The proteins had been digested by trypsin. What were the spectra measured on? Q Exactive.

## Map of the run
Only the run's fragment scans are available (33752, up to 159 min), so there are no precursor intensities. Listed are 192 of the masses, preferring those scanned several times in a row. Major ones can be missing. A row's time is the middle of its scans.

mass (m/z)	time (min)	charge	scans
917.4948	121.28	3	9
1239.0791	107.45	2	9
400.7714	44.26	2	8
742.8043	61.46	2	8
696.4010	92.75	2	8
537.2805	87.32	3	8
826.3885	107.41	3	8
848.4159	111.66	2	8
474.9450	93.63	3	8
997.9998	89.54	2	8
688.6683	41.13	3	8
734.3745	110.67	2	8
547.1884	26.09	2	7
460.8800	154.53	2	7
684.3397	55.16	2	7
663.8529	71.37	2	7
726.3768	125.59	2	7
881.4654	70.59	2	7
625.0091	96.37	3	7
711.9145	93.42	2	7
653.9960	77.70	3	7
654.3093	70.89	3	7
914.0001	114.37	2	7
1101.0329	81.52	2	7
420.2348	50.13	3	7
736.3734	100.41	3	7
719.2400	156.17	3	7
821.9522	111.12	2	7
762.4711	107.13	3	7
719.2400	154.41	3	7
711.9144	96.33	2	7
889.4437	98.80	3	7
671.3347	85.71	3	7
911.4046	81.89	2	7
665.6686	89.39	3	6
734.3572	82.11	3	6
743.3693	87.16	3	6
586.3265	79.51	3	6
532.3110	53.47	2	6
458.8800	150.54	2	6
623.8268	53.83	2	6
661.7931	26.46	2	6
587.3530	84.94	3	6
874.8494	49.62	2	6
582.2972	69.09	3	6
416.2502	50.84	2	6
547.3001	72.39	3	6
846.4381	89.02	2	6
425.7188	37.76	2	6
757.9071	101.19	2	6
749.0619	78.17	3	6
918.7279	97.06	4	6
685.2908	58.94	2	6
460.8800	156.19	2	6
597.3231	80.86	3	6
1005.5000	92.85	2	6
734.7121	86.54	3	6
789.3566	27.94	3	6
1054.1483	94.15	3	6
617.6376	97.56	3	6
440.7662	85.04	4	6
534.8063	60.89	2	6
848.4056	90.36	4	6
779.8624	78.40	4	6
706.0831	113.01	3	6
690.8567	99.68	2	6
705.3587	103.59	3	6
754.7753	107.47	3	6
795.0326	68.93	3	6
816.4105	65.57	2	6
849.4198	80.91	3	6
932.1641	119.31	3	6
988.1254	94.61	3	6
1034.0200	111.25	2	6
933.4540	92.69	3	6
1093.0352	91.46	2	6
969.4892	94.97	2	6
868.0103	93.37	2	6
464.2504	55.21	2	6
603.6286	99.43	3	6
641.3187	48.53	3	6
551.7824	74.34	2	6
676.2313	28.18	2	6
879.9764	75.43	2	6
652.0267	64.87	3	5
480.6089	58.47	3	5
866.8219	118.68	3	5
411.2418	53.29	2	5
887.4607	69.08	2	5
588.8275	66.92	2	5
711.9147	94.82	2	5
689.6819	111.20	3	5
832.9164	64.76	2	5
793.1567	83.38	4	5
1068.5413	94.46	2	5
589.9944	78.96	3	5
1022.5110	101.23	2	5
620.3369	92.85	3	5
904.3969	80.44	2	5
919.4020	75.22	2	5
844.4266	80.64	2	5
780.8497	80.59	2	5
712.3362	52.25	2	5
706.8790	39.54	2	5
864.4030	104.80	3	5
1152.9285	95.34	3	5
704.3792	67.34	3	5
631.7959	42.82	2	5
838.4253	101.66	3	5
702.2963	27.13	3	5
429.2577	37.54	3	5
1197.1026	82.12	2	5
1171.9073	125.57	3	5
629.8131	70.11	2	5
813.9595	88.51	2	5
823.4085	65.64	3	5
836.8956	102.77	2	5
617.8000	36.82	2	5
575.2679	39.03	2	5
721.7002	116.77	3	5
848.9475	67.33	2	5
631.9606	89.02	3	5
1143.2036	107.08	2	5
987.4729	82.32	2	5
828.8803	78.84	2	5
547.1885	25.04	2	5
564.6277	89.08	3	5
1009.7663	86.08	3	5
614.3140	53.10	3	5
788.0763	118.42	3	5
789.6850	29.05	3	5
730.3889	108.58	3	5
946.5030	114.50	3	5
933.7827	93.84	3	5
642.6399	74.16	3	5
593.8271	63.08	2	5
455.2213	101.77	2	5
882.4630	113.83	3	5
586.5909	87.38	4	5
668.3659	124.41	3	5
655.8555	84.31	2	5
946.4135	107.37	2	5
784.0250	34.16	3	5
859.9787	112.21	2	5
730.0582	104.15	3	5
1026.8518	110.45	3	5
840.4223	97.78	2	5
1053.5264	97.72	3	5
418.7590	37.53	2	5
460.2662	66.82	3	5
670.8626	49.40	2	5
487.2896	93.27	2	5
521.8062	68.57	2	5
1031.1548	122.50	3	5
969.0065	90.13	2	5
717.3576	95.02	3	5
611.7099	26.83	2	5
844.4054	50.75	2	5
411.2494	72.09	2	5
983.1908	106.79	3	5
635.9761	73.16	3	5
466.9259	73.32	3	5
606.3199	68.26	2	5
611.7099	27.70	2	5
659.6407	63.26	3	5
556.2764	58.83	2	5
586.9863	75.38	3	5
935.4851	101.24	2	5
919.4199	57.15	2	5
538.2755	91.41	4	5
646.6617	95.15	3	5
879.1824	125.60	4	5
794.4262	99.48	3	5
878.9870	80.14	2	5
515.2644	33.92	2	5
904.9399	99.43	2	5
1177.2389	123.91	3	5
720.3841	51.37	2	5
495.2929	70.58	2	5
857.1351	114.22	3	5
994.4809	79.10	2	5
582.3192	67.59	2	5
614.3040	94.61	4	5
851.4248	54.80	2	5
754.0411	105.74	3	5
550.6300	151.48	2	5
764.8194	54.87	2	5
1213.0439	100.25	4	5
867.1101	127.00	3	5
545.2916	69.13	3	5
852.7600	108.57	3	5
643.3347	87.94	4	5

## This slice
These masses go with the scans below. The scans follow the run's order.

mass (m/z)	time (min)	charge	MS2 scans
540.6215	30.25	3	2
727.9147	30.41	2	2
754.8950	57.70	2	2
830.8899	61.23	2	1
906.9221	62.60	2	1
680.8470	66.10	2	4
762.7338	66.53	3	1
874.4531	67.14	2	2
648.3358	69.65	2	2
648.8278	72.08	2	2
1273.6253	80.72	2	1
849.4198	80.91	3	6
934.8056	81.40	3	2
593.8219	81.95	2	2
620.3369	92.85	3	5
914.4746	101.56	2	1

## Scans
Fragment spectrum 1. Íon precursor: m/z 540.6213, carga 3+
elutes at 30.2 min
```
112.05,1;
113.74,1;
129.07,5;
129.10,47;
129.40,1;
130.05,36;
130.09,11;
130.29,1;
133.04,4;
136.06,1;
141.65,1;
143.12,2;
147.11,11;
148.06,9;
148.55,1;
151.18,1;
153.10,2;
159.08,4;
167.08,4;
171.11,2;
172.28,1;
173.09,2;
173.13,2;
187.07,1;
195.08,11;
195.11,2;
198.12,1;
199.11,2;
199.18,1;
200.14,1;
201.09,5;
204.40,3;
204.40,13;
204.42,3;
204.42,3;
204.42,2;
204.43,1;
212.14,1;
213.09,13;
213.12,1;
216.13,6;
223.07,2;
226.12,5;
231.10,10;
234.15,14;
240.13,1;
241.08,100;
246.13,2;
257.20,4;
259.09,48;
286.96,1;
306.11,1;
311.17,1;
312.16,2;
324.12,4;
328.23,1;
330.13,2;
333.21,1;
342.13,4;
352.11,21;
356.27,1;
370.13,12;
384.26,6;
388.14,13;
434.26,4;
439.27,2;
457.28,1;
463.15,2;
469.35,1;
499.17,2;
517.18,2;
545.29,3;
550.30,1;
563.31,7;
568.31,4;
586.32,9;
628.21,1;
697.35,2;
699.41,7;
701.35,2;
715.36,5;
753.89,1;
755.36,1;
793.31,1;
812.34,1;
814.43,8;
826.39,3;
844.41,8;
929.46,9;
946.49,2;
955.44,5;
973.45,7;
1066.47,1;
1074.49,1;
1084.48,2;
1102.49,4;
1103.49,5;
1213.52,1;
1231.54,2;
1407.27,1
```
Fragment assignments: 147.11 [y1 +K]; 234.15 [y2 +S]; 333.21 [y3 +V]; 434.26 [y4 +T]; 563.31 [y5 +E]; 753.89 [y14++]; 171.11 [b2 +LG]; 699.41 [b7]; 814.43 [b8 +D]; 929.46 [b9 +D]; 129.10 [y1-H2O]; 130.09 [y1-NH3]; 216.13 [y2-H2O]; 545.29 [y5-H2O]; 153.10 [b2-H2O]; 143.12 [a2]; 200.14 [a3]
Call: LGGKLSE[Methyl]DDKETVSK
Probability correct: 20%
Lower-ranked matches: LGGK[Methyl]LSEDDKETVSK 10%; LGGKLSED[Methyl]DKETVSK 5%

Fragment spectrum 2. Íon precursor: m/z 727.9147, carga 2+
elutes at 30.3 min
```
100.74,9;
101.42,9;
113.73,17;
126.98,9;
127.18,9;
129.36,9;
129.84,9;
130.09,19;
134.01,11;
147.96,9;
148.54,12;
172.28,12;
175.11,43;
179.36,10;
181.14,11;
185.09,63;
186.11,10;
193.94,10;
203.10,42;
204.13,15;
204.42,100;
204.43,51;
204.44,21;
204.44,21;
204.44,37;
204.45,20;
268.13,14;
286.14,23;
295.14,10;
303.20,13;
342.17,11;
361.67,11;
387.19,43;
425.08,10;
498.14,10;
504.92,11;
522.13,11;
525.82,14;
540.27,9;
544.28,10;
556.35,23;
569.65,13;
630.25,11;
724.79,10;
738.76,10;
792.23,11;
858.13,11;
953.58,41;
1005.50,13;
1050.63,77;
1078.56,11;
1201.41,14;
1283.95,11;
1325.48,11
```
Fragment assignments: 204.13 [y2 +GK]; 303.20 [y3 +V]; 556.35 [y6 +PGV]; 953.58 [y10]; 1050.63 [y11 +P]; 525.82 [y11++]; 203.10 [b2 +TT]; 130.09 [y1-NH3]; 185.09 [b2-H2O]; 286.14 [b3-H2O]; 387.19 [b4-H2O]; 175.11 [a2]
Call: TTTTPPATKPGVVGK
Probability correct: 90%

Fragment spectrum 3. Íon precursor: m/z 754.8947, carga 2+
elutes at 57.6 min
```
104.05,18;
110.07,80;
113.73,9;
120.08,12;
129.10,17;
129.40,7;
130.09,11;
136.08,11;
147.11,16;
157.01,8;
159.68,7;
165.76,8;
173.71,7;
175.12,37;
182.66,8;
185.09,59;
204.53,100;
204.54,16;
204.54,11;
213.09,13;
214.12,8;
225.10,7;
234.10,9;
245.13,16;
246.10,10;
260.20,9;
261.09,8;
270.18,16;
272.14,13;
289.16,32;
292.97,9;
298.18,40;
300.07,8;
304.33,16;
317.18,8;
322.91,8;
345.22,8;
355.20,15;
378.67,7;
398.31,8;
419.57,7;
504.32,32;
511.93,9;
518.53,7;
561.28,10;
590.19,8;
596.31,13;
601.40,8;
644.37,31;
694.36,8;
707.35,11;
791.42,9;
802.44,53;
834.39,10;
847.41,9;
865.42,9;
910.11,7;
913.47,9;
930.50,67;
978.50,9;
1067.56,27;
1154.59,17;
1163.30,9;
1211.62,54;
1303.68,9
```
Fragment assignments: 175.12 [y1 +R]; 289.16 [y2 +N]; 644.37 [y5 +LLE]; 802.44 [y7 +SA]; 930.50 [y8 +Q]; 1067.56 [y9 +H]; 1154.59 [y10 +S]; 1211.62 [y11 +G]; 185.09 [b2 +[Acetyl]-AA]; 298.18 [b3 +L]; 355.20 [b4 +G]; 707.35 [b7 +SHQ]; 865.42 [b9 +SA]; 978.50 [b10 +L]; 272.14 [y2-NH3]; 913.47 [y8-NH3]; 561.28 [b6-H2O]; 847.41 [b9-H2O]; 270.18 [a3]; 225.10 [int SH]; 110.07 [immonium H]
Call: [Acetyl]-AALGSHQSALLENR
Probability correct: 99%

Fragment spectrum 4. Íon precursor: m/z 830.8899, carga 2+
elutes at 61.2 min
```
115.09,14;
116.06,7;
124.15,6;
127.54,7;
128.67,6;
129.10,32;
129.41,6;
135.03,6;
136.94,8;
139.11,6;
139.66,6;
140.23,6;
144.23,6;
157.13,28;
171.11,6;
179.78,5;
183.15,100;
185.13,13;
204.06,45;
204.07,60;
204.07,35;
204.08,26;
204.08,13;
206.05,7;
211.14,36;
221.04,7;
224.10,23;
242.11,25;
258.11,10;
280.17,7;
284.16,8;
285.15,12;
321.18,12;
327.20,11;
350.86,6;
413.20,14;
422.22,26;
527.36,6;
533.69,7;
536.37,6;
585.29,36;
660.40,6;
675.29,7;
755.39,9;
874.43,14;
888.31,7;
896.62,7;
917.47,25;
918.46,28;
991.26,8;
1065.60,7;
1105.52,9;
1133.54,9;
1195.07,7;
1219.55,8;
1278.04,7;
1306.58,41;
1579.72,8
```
Fragment assignments: 321.18 [y3 +SSK]; 422.22 [y4 +T]; 585.29 [y5 +Y]; 755.39 [y7 +AV]; 918.46 [y8 +Y]; 1219.55 [y11 +DGE]; 1306.58 [y12 +S]; 242.11 [b3 +GSP]; 129.10 [y1-H2O]; 224.10 [b3-H2O]; 413.20 [int PLSD]
Call: GSPLSDGEYAVYTSSK
Probability correct: 99%

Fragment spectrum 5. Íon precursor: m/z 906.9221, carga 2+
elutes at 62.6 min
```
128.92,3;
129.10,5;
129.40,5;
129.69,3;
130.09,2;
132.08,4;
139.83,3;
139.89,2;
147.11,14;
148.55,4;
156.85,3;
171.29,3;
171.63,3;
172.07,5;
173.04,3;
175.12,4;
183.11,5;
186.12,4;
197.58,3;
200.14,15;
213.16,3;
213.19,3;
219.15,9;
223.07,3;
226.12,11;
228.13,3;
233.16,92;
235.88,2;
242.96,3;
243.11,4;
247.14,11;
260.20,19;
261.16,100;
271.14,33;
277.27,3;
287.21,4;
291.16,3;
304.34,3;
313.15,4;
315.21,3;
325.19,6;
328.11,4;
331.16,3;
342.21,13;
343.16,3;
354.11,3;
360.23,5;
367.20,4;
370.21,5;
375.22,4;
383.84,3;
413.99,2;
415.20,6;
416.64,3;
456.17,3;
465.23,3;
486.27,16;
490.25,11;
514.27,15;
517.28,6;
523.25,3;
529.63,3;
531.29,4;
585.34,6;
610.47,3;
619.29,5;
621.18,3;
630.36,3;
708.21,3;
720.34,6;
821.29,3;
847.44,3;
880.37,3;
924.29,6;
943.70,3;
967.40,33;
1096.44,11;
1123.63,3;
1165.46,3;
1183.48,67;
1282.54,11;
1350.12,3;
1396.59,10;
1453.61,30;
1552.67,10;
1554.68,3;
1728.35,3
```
Fragment assignments: 147.11 [y1 +K]; 260.20 [y2 +L]; 375.22 [y3 +D]; 490.25 [y4 +D]; 619.29 [y5 +E]; 720.34 [y6 +T]; 880.37 [y7 +C[Carbamidomethyl]]; 967.40 [y8 +S]; 1096.44 [y9 +E]; 1183.48 [y10 +S]; 1282.54 [y11 +V]; 1396.59 [y12 +N]; 1453.61 [y13 +G]; 1552.67 [y14 +V]; 261.16 [b2 +LF]; 360.23 [b3 +V]; 531.29 [b5 +GN]; 630.36 [b6 +V]; 129.10 [y1-H2O]; 130.09 [y1-NH3]; 1165.46 [y10-H2O]; 342.21 [b3-H2O]; 514.27 [b5-NH3]; 233.16 [a2]; 172.07 [int GN]; 219.15 [int FV-CO]; 247.14 [int FV]; 271.14 [int VGN]; 370.21 [int VGNV]
Call: LFVGNVSESC[Carbamidomethyl]TEDDLK
Probability correct: 99%

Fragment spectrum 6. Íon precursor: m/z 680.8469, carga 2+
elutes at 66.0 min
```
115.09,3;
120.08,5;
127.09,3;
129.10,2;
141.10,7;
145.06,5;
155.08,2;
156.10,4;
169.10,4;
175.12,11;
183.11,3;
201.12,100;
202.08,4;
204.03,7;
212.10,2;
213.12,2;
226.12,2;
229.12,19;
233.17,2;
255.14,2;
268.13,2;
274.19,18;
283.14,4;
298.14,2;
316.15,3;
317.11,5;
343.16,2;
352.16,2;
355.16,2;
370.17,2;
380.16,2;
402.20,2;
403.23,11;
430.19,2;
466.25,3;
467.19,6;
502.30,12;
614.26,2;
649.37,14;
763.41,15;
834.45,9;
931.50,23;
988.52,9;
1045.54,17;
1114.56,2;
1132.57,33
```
Fragment assignments: 175.12 [y1 +R]; 274.19 [y2 +V]; 834.45 [y8]; 931.50 [y9 +P]; 466.25 [y9++]; 201.12 [b2 +IS]; 430.19 [b4 +ND]; 183.11 [b2-H2O]; 298.14 [b3-NH3]; 402.20 [a4]; 127.09 [int GP-CO]; 155.08 [int GP]; 202.08 [int SN]; 317.11 [int SND]; 120.08 [immonium F]
Call: ISNDPFTGTGPVR
Probability correct: 55%
Lower-ranked matches: ISDNPFTGTGPVR 15%

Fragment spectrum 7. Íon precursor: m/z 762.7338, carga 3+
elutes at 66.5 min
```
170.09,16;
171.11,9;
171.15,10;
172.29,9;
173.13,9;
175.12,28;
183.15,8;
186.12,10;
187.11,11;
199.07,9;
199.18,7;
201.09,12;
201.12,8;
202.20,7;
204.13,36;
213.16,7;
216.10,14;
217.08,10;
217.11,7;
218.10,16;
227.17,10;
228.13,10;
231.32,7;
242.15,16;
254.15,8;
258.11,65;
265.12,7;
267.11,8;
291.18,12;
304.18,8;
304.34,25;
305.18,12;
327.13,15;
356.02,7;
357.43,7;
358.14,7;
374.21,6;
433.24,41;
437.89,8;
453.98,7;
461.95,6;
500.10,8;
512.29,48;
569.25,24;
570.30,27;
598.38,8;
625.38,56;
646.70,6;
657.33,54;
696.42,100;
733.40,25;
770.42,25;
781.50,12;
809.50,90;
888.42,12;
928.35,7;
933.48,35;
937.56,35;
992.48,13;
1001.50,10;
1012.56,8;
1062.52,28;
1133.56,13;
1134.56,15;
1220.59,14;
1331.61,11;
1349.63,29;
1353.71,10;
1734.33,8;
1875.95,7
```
Fragment assignments: 204.13 [y2 +GK]; 305.18 [y3 +T]; 433.24 [y5 +GA]; 570.30 [y6 +H]; 657.33 [y7 +S]; 770.42 [y8 +L]; 933.48 [y9 +Y]; 1062.52 [y10 +E]; 1133.56 [y11 +A]; 1220.59 [y12 +S]; 1349.63 [y13 +E]; 512.29 [b4]; 625.38 [b5 +I]; 696.42 [b6 +A]; 809.50 [b7 +L]; 937.56 [b8 +Q]; 1353.71 [b12]; 186.12 [y2-H2O]; 187.11 [y2-NH3]; 1331.61 [y13-H2O]; 781.50 [a7]; 173.13 [int LS-CO]; 199.07 [int ES-H2O]; 201.09 [int AE]; 201.12 [int LS]; 217.08 [int ES]; 228.13 [int QV]; 242.15 [int QI]; 258.11 [int QE]; 1134.56 [y11 M+1]
Call: RQVQIALQESAEYLSHGATGK
Probability correct: 99%

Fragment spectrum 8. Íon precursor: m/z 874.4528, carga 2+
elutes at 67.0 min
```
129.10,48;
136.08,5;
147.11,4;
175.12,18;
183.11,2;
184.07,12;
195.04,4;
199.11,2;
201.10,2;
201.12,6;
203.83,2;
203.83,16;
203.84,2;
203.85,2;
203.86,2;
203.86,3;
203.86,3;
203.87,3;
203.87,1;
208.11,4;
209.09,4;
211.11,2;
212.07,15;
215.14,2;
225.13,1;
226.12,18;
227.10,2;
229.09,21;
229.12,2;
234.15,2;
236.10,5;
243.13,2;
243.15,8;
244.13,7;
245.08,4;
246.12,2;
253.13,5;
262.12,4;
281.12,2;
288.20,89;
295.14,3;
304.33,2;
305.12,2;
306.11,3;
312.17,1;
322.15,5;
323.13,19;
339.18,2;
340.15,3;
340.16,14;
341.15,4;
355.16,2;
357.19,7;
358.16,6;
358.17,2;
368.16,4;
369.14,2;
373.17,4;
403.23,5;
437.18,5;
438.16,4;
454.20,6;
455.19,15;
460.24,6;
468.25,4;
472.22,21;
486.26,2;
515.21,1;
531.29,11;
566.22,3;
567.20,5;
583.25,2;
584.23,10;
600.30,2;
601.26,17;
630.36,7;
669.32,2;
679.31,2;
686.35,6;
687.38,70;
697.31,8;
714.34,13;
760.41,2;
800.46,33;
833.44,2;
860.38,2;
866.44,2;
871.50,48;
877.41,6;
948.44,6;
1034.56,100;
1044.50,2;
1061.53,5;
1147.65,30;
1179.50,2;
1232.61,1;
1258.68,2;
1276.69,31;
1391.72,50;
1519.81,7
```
Fragment assignments: 175.12 [y1 +R]; 288.20 [y2 +L]; 403.23 [y3 +D]; 531.29 [y4 +Q]; 630.36 [y5 +V]; 687.38 [y6 +G]; 800.46 [y7 +I]; 871.50 [y8 +A]; 1034.56 [y9 +Y]; 1147.65 [y10 +I]; 1276.69 [y11 +E]; 1391.72 [y12 +D]; 1519.81 [y13 +K]; 760.41 [y13++]; 229.09 [b2 +NN]; 357.19 [b3 +K]; 472.22 [b4 +D]; 601.26 [b5 +E]; 714.34 [b6 +I]; 877.41 [b7 +Y]; 948.44 [b8 +A]; 1061.53 [b9 +I]; 1258.68 [y11-H2O]; 212.07 [b2-NH3]; 339.18 [b3-H2O]; 340.16 [b3-NH3]; 454.20 [b4-H2O]; 455.19 [b4-NH3]; 583.25 [b5-H2O]; 584.23 [b5-NH3]; 697.31 [b6-NH3]; 860.38 [b7-NH3]; 1044.50 [b9-NH3]; 201.10 [a2]; 686.35 [a6]; 201.12 [int DL-CO]; 215.14 [int EI-CO]; 229.12 [int DL]; 243.13 [int EI]; 243.15 [int NK]; 244.13 [int KD]; 245.08 [int DE]; 340.15 [int DEI-H2O]; 355.16 [int KDE-H2O]; 358.16 [int DEI]; 358.17 [int NKD]; 373.17 [int KDE]; 486.26 [int KDEI]; 136.08 [immonium Y]
Call: NNKDEIYAIGVQDLR
Probability correct: 99%

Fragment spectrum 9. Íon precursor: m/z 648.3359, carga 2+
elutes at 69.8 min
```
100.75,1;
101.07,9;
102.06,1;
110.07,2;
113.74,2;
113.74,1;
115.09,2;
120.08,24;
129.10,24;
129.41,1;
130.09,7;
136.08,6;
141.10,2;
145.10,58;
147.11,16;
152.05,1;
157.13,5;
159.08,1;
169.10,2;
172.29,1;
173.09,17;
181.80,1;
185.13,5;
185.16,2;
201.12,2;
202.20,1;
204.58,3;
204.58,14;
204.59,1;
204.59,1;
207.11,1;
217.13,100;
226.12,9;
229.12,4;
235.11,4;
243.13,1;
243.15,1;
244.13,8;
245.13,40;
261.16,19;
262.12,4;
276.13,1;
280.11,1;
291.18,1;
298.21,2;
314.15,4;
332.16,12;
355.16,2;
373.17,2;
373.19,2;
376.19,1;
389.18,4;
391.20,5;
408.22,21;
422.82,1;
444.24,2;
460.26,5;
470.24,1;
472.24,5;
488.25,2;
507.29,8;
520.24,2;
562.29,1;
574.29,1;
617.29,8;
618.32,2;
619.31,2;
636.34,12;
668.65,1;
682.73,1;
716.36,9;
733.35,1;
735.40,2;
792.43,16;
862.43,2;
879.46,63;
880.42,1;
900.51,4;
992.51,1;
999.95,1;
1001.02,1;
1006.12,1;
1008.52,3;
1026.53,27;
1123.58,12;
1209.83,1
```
Fragment assignments: 147.11 [y1 +K]; 261.16 [y2 +N]; 408.22 [y3 +F]; 507.29 [y4 +V]; 636.34 [y5 +E]; 735.40 [y6 +V]; 792.43 [y7 +G]; 879.46 [y8 +S]; 1026.53 [y9 +F]; 1123.58 [y10 +P]; 562.29 [y10++]; 173.09 [b2 +TA]; 129.10 [y1-H2O]; 130.09 [y1-NH3]; 243.15 [y2-H2O]; 244.13 [y2-NH3]; 391.20 [y3-NH3]; 618.32 [y5-H2O]; 619.31 [y5-NH3]; 862.43 [y8-NH3]; 1008.52 [y9-H2O]; 145.10 [a2]; 141.10 [int AP-CO]; 169.10 [int AP]; 201.12 [int VE-CO]; 207.11 [int FS-CO]; 217.13 [int PF-CO]; 229.12 [int VE]; 235.11 [int FS]; 245.13 [int PF]; 262.12 [int FN]; 314.15 [int PFS-H2O]; 332.16 [int PFS]; 373.17 [int SGVE]; 376.19 [int EVF]; 389.18 [int PFSG]; 488.25 [int PFSGV]; 617.29 [int PFSGVE]; 102.06 [immonium E]; 120.08 [immonium F]
Call: TAPFSGVEVFNK
Probability correct: 99%

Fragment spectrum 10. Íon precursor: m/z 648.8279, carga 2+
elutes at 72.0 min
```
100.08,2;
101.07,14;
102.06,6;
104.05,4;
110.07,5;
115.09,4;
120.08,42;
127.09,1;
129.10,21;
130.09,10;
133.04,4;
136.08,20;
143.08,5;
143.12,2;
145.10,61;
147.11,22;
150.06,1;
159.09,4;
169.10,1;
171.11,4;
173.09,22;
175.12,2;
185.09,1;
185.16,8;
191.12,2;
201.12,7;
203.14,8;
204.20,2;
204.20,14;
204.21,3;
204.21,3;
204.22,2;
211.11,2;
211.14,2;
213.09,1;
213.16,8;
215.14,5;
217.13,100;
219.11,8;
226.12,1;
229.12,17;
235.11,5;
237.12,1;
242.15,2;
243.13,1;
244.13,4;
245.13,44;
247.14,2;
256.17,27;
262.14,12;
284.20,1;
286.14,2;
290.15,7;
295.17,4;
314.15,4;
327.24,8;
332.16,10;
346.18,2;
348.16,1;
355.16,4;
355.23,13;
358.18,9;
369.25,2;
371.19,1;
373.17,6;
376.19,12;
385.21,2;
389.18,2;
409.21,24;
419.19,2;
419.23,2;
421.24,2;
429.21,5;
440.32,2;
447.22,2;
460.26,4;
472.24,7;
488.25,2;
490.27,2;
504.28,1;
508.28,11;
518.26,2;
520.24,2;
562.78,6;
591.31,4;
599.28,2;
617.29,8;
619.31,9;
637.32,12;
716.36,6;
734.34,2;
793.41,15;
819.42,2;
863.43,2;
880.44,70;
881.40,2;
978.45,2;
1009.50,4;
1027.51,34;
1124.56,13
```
Against scan 9, this peptide measures about 0.98 Da heavier. Shared peaks include that scan's b2 and y1. Shifted by that mass: scan 9's y2 to 262.14, y3 to 409.21, y4 to 508.28, y5 to 637.32, y7 to 793.41.
Fragment assignments: 147.11 [y1 +K]; 262.14 [y2 +N[Deamidated]]; 409.21 [y3 +F]; 508.28 [y4 +V]; 637.32 [y5 +E]; 793.41 [y7 +GV]; 880.44 [y8 +S]; 1027.51 [y9 +F]; 1124.56 [y10 +P]; 562.78 [y10++]; 173.09 [b2 +TA]; 129.10 [y1-H2O]; 130.09 [y1-NH3]; 244.13 [y2-H2O]; 490.27 [y4-H2O]; 619.31 [y5-H2O]; 1009.50 [y9-H2O]; 145.10 [a2]; 242.15 [a3]; 169.10 [int AP]; 201.12 [int VE-CO]; 211.11 [int VE-H2O]; 217.13 [int PF-CO]; 229.12 [int VE]; 235.11 [int FS]; 245.13 [int PF]; 247.14 [int VF]; 286.14 [int GVE]; 314.15 [int PFS-H2O]; 332.16 [int PFS]; 358.18 [int EVF-H2O]; 373.17 [int SGVE]; 376.19 [int EVF]; 385.21 [int GVEV]; 389.18 [int PFSG]; 488.25 [int PFSGV]; 617.29 [int PFSGVE]; 102.06 [immonium E]; 120.08 [immonium F]
Call: TAPFSGVEVFN[Deamidated]K
Probability correct: 99%

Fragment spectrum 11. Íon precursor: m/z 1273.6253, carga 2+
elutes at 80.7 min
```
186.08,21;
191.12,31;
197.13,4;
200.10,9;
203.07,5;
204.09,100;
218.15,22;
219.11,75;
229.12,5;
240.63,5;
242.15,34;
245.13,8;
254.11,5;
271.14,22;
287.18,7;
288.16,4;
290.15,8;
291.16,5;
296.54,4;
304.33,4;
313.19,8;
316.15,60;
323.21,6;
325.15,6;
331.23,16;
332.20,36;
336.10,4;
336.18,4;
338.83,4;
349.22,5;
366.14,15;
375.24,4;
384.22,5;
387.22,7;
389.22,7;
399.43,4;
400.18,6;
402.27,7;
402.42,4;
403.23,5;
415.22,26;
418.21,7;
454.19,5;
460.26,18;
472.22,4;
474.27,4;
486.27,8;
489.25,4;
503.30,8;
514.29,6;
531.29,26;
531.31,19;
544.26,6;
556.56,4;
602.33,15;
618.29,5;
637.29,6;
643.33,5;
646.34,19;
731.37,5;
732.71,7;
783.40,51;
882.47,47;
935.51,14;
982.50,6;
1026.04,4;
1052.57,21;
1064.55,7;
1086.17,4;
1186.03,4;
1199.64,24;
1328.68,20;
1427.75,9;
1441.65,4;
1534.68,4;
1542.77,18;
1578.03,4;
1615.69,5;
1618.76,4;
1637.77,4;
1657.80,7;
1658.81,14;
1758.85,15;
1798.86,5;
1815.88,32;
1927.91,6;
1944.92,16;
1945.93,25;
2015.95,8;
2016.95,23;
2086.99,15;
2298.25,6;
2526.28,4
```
Fragment assignments: 218.15 [y2 +AK]; 331.23 [y3 +L]; 402.27 [y4 +A]; 531.31 [y5 +E]; 646.34 [y6 +D]; 783.40 [y7 +H]; 882.47 [y8 +V]; 1052.57 [y10 +GI]; 1199.64 [y11 +F]; 1328.68 [y12 +E]; 1427.75 [y13 +V]; 1542.77 [y14 +D]; 1657.80 [y15 +D]; 1758.85 [y16 +T]; 1815.88 [y17 +G]; 1944.92 [y18 +E]; 2086.99 [y20 +AA]; 219.11 [b2 +AF]; 332.20 [b3 +I]; 460.26 [b4 +Q]; 531.29 [b5 +A]; 602.33 [b6 +A]; 731.37 [b7 +E]; 514.29 [y5-NH3]; 1798.86 [y17-NH3]; 1927.91 [y18-NH3]; 1534.68 [b15-NH3]; 191.12 [a2]; 503.30 [a5]; 200.10 [int QA]; 229.12 [int VE]; 242.15 [int IQ]; 271.14 [int QAA]; 313.19 [int IQA]; 384.22 [int IQAA]; 389.22 [int FIQ]; 400.18 [int QAAE]; 1658.81 [y15 M+1]; 1945.93 [y18 M+1]
Call: AFIQAAEGTDDVEFGIVHDEALAK
Probability correct: 99%

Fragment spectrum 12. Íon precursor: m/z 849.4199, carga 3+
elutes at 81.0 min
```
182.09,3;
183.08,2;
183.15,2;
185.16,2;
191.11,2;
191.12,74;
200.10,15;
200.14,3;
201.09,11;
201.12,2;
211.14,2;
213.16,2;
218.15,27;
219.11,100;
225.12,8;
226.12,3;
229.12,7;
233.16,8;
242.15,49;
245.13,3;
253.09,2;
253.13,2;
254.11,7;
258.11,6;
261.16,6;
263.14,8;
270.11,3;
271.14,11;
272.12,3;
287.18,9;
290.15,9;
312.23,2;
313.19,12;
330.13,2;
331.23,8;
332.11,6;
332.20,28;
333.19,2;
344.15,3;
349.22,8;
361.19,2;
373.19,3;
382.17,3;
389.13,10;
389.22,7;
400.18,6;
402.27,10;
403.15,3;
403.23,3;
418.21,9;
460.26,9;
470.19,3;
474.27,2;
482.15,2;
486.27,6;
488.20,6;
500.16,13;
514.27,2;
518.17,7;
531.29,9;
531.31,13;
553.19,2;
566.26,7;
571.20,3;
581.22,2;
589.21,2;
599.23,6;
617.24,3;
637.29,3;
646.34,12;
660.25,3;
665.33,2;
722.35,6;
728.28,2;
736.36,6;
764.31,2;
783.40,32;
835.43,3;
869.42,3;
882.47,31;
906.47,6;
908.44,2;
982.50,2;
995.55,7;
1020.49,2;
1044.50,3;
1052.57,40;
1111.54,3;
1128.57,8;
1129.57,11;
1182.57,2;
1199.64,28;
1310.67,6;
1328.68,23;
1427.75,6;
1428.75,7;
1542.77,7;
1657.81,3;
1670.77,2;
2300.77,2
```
Same neutral mass as scan 11, in a different charge state and at about the same time. Shared peaks include that scan's y7, y8, y10, y11, y12, y13, y14 and y15.
Fragment assignments: 218.15 [y2 +AK]; 331.23 [y3 +L]; 402.27 [y4 +A]; 531.31 [y5 +E]; 646.34 [y6 +D]; 783.40 [y7 +H]; 882.47 [y8 +V]; 995.55 [y9 +I]; 1052.57 [y10 +G]; 1199.64 [y11 +F]; 1328.68 [y12 +E]; 1427.75 [y13 +V]; 1542.77 [y14 +D]; 1657.81 [y15 +D]; 908.44 [y17++ +GT]; 219.11 [b2 +AF]; 332.20 [b3 +I]; 460.26 [b4 +Q]; 531.29 [b5 +A]; 200.14 [y2-H2O]; 201.12 [y2-NH3]; 1310.67 [y12-H2O]; 514.27 [b5-NH3]; 191.12 [a2]; 183.08 [int AE-H2O]; 185.16 [int IV-CO]; 200.10 [int QA]; 201.09 [int AE]; 213.16 [int IV]; 229.12 [int VE]; 233.16 [int FI-CO]; 242.15 [int IQ]; 253.09 [int HD]; 254.11 [int AAE-H2O]; 258.11 [int AEG]; 261.16 [int FI]; 271.14 [int QAA]; 272.12 [int AAE]; 313.19 [int IQA]; 330.13 [int DDV]; 332.11 [int TDD]; 344.15 [int DVE]; 389.13 [int GTDD]; 389.22 [int FIQ]; 400.18 [int QAAE]; 403.15 [int EGTD]; 1428.75 [y13 M+1]
Call: AFIQAAEGTDDVEFGIVHDEALAK
Probability correct: 99%

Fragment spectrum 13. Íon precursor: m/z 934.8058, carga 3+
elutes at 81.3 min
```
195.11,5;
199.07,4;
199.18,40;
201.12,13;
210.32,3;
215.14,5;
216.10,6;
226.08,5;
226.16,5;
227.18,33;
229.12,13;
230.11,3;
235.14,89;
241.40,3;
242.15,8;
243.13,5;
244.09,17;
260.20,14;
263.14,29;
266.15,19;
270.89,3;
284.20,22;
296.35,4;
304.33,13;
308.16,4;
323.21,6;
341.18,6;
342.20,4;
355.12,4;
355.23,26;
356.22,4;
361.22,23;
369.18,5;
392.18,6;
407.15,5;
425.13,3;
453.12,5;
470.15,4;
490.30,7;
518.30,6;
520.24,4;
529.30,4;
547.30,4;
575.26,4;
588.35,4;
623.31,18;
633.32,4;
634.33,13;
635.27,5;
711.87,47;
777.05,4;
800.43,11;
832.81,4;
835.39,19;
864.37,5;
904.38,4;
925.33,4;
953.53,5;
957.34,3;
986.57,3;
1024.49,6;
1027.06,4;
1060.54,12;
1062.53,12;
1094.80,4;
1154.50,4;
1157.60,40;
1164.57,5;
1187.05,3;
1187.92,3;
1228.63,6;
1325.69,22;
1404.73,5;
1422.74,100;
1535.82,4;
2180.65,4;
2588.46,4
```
Fragment assignments: 361.22 [y3 +VSR]; 623.31 [y5 +FD]; 835.39 [y7 +PD]; 1060.54 [y9 +PK]; 1157.60 [y10 +P]; 1228.63 [y11 +A]; 1325.69 [y12 +P]; 1422.74 [y13 +P]; 711.87 [y13++]; 1535.82 [y14 +I]; 1027.06 [y19++]; 263.14 [b2 +YV]; 392.18 [b3 +E]; 635.27 [b5 +NE]; 1154.50 [b10]; 230.11 [y4-NH3++]; 1404.73 [y13-H2O]; 235.14 [a2]; 195.11 [int PP]; 199.18 [int II-CO]; 201.12 [int VE-CO]; 216.10 [int EN-CO]; 226.08 [int EN-H2O]; 226.16 [int PK]; 227.18 [int II]; 229.12 [int VE]; 242.15 [int AGI]; 244.09 [int EN]; 266.15 [int PPA]; 284.20 [int GII]; 323.21 [int PPK]; 341.18 [int KPD]; 355.23 [int AGII]; 407.15 [int DYAG]; 588.35 [int PPAPPK]
Call: YVENEDYAGIIIPPAPPKPDFDVSR
Probability correct: 99%

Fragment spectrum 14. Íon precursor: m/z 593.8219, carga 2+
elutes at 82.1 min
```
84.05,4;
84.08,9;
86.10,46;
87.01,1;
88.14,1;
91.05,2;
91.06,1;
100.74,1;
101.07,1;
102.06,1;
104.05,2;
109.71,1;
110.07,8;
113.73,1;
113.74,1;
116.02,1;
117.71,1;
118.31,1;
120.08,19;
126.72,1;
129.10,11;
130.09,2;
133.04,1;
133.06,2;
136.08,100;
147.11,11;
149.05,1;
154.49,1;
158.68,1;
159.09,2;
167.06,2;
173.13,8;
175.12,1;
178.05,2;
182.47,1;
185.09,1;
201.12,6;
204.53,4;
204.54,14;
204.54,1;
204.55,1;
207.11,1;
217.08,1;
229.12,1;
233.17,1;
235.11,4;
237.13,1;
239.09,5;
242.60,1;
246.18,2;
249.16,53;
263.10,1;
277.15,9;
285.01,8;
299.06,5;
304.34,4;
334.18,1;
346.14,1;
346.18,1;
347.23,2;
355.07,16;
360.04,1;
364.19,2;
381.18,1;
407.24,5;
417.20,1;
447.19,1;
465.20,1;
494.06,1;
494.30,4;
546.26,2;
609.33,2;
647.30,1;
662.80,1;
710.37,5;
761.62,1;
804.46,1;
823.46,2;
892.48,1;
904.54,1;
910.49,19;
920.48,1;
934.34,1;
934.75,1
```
Fragment assignments: 147.11 [y1 +K]; 246.18 [y2 +V]; 347.23 [y3 +T]; 494.30 [y4 +F]; 609.33 [y5 +D]; 710.37 [y6 +T]; 823.46 [y7 +L]; 910.49 [y8 +S]; 277.15 [b2 +YL]; 364.19 [b3 +S]; 129.10 [y1-H2O]; 130.09 [y1-NH3]; 892.48 [y8-H2O]; 346.18 [b3-H2O]; 249.16 [a2]; 173.13 [int LS-CO]; 201.12 [int LS]; 217.08 [int TD]; 235.11 [int DF-CO]; 263.10 [int DF]; 417.20 [int SLTD]; 465.20 [int TDFT]; 84.08 [immonium K-NH3]; 86.10 [immonium L/I]; 120.08 [immonium F]; 136.08 [immonium Y]
Call: YLSLTDFTVK
Probability correct: 99%

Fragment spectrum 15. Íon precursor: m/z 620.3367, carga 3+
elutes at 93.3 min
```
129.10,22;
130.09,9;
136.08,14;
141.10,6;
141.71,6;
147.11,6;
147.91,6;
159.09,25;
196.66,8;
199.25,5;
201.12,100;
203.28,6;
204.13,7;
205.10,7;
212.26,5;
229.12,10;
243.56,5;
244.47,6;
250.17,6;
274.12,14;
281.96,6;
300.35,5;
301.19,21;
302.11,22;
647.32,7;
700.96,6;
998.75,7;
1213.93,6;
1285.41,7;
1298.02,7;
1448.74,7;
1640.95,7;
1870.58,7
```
Fragment assignments: none
Call: no confident match

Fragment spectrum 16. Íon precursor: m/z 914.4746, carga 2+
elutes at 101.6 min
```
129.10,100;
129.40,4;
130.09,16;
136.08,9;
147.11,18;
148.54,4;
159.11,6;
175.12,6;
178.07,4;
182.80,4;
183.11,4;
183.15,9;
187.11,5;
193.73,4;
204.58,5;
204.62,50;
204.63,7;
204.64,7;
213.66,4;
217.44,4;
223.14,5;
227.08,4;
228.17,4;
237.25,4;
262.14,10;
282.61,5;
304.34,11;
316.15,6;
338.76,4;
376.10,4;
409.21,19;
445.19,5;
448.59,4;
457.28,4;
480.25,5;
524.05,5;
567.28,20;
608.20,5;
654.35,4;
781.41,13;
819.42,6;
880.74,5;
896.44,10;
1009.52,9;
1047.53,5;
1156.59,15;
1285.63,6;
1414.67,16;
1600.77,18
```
Fragment assignments: 147.11 [y1 +K]; 262.14 [y2 +D]; 409.21 [y3 +F]; 480.25 [y4 +A]; 567.28 [y5 +S]; 781.41 [y7 +TL]; 896.44 [y8 +D]; 1009.52 [y9 +I]; 1156.59 [y10 +F]; 1285.63 [y11 +E]; 1414.67 [y12 +E]; 1600.77 [y14 +SV]; 228.17 [b2 +KV]; 819.42 [b7]; 1047.53 [b9 +ID]; 129.10 [y1-H2O]; 130.09 [y1-NH3]; 654.35 [b6-H2O]; 316.15 [int SVE]; 445.19 [int SVEE]
Call: KVSVEEFIDTLSAFDK
Probability correct: 99%

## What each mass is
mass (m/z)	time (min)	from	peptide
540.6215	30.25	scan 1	LGGKLSE[Methyl]DDKETVSK (only a guess)
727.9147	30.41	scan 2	TTTTPPATKPGVVGK
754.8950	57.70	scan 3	[Acetyl]-AALGSHQSALLENR
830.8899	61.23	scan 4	GSPLSDGEYAVYTSSK
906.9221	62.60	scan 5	LFVGNVSESC[Carbamidomethyl]TEDDLK
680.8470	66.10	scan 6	ISNDPFTGTGPVR (uncertain)
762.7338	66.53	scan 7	RQVQIALQESAEYLSHGATGK
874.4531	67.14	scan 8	NNKDEIYAIGVQDLR
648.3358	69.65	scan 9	TAPFSGVEVFNK
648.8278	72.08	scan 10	TAPFSGVEVFN[Deamidated]K
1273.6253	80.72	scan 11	AFIQAAEGTDDVEFGIVHDEALAK
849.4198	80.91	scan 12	AFIQAAEGTDDVEFGIVHDEALAK
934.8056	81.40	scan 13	YVENEDYAGIIIPPAPPKPDFDVSR
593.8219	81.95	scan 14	YLSLTDFTVK
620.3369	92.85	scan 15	unknown
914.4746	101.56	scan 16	KVSVEEFIDTLSAFDK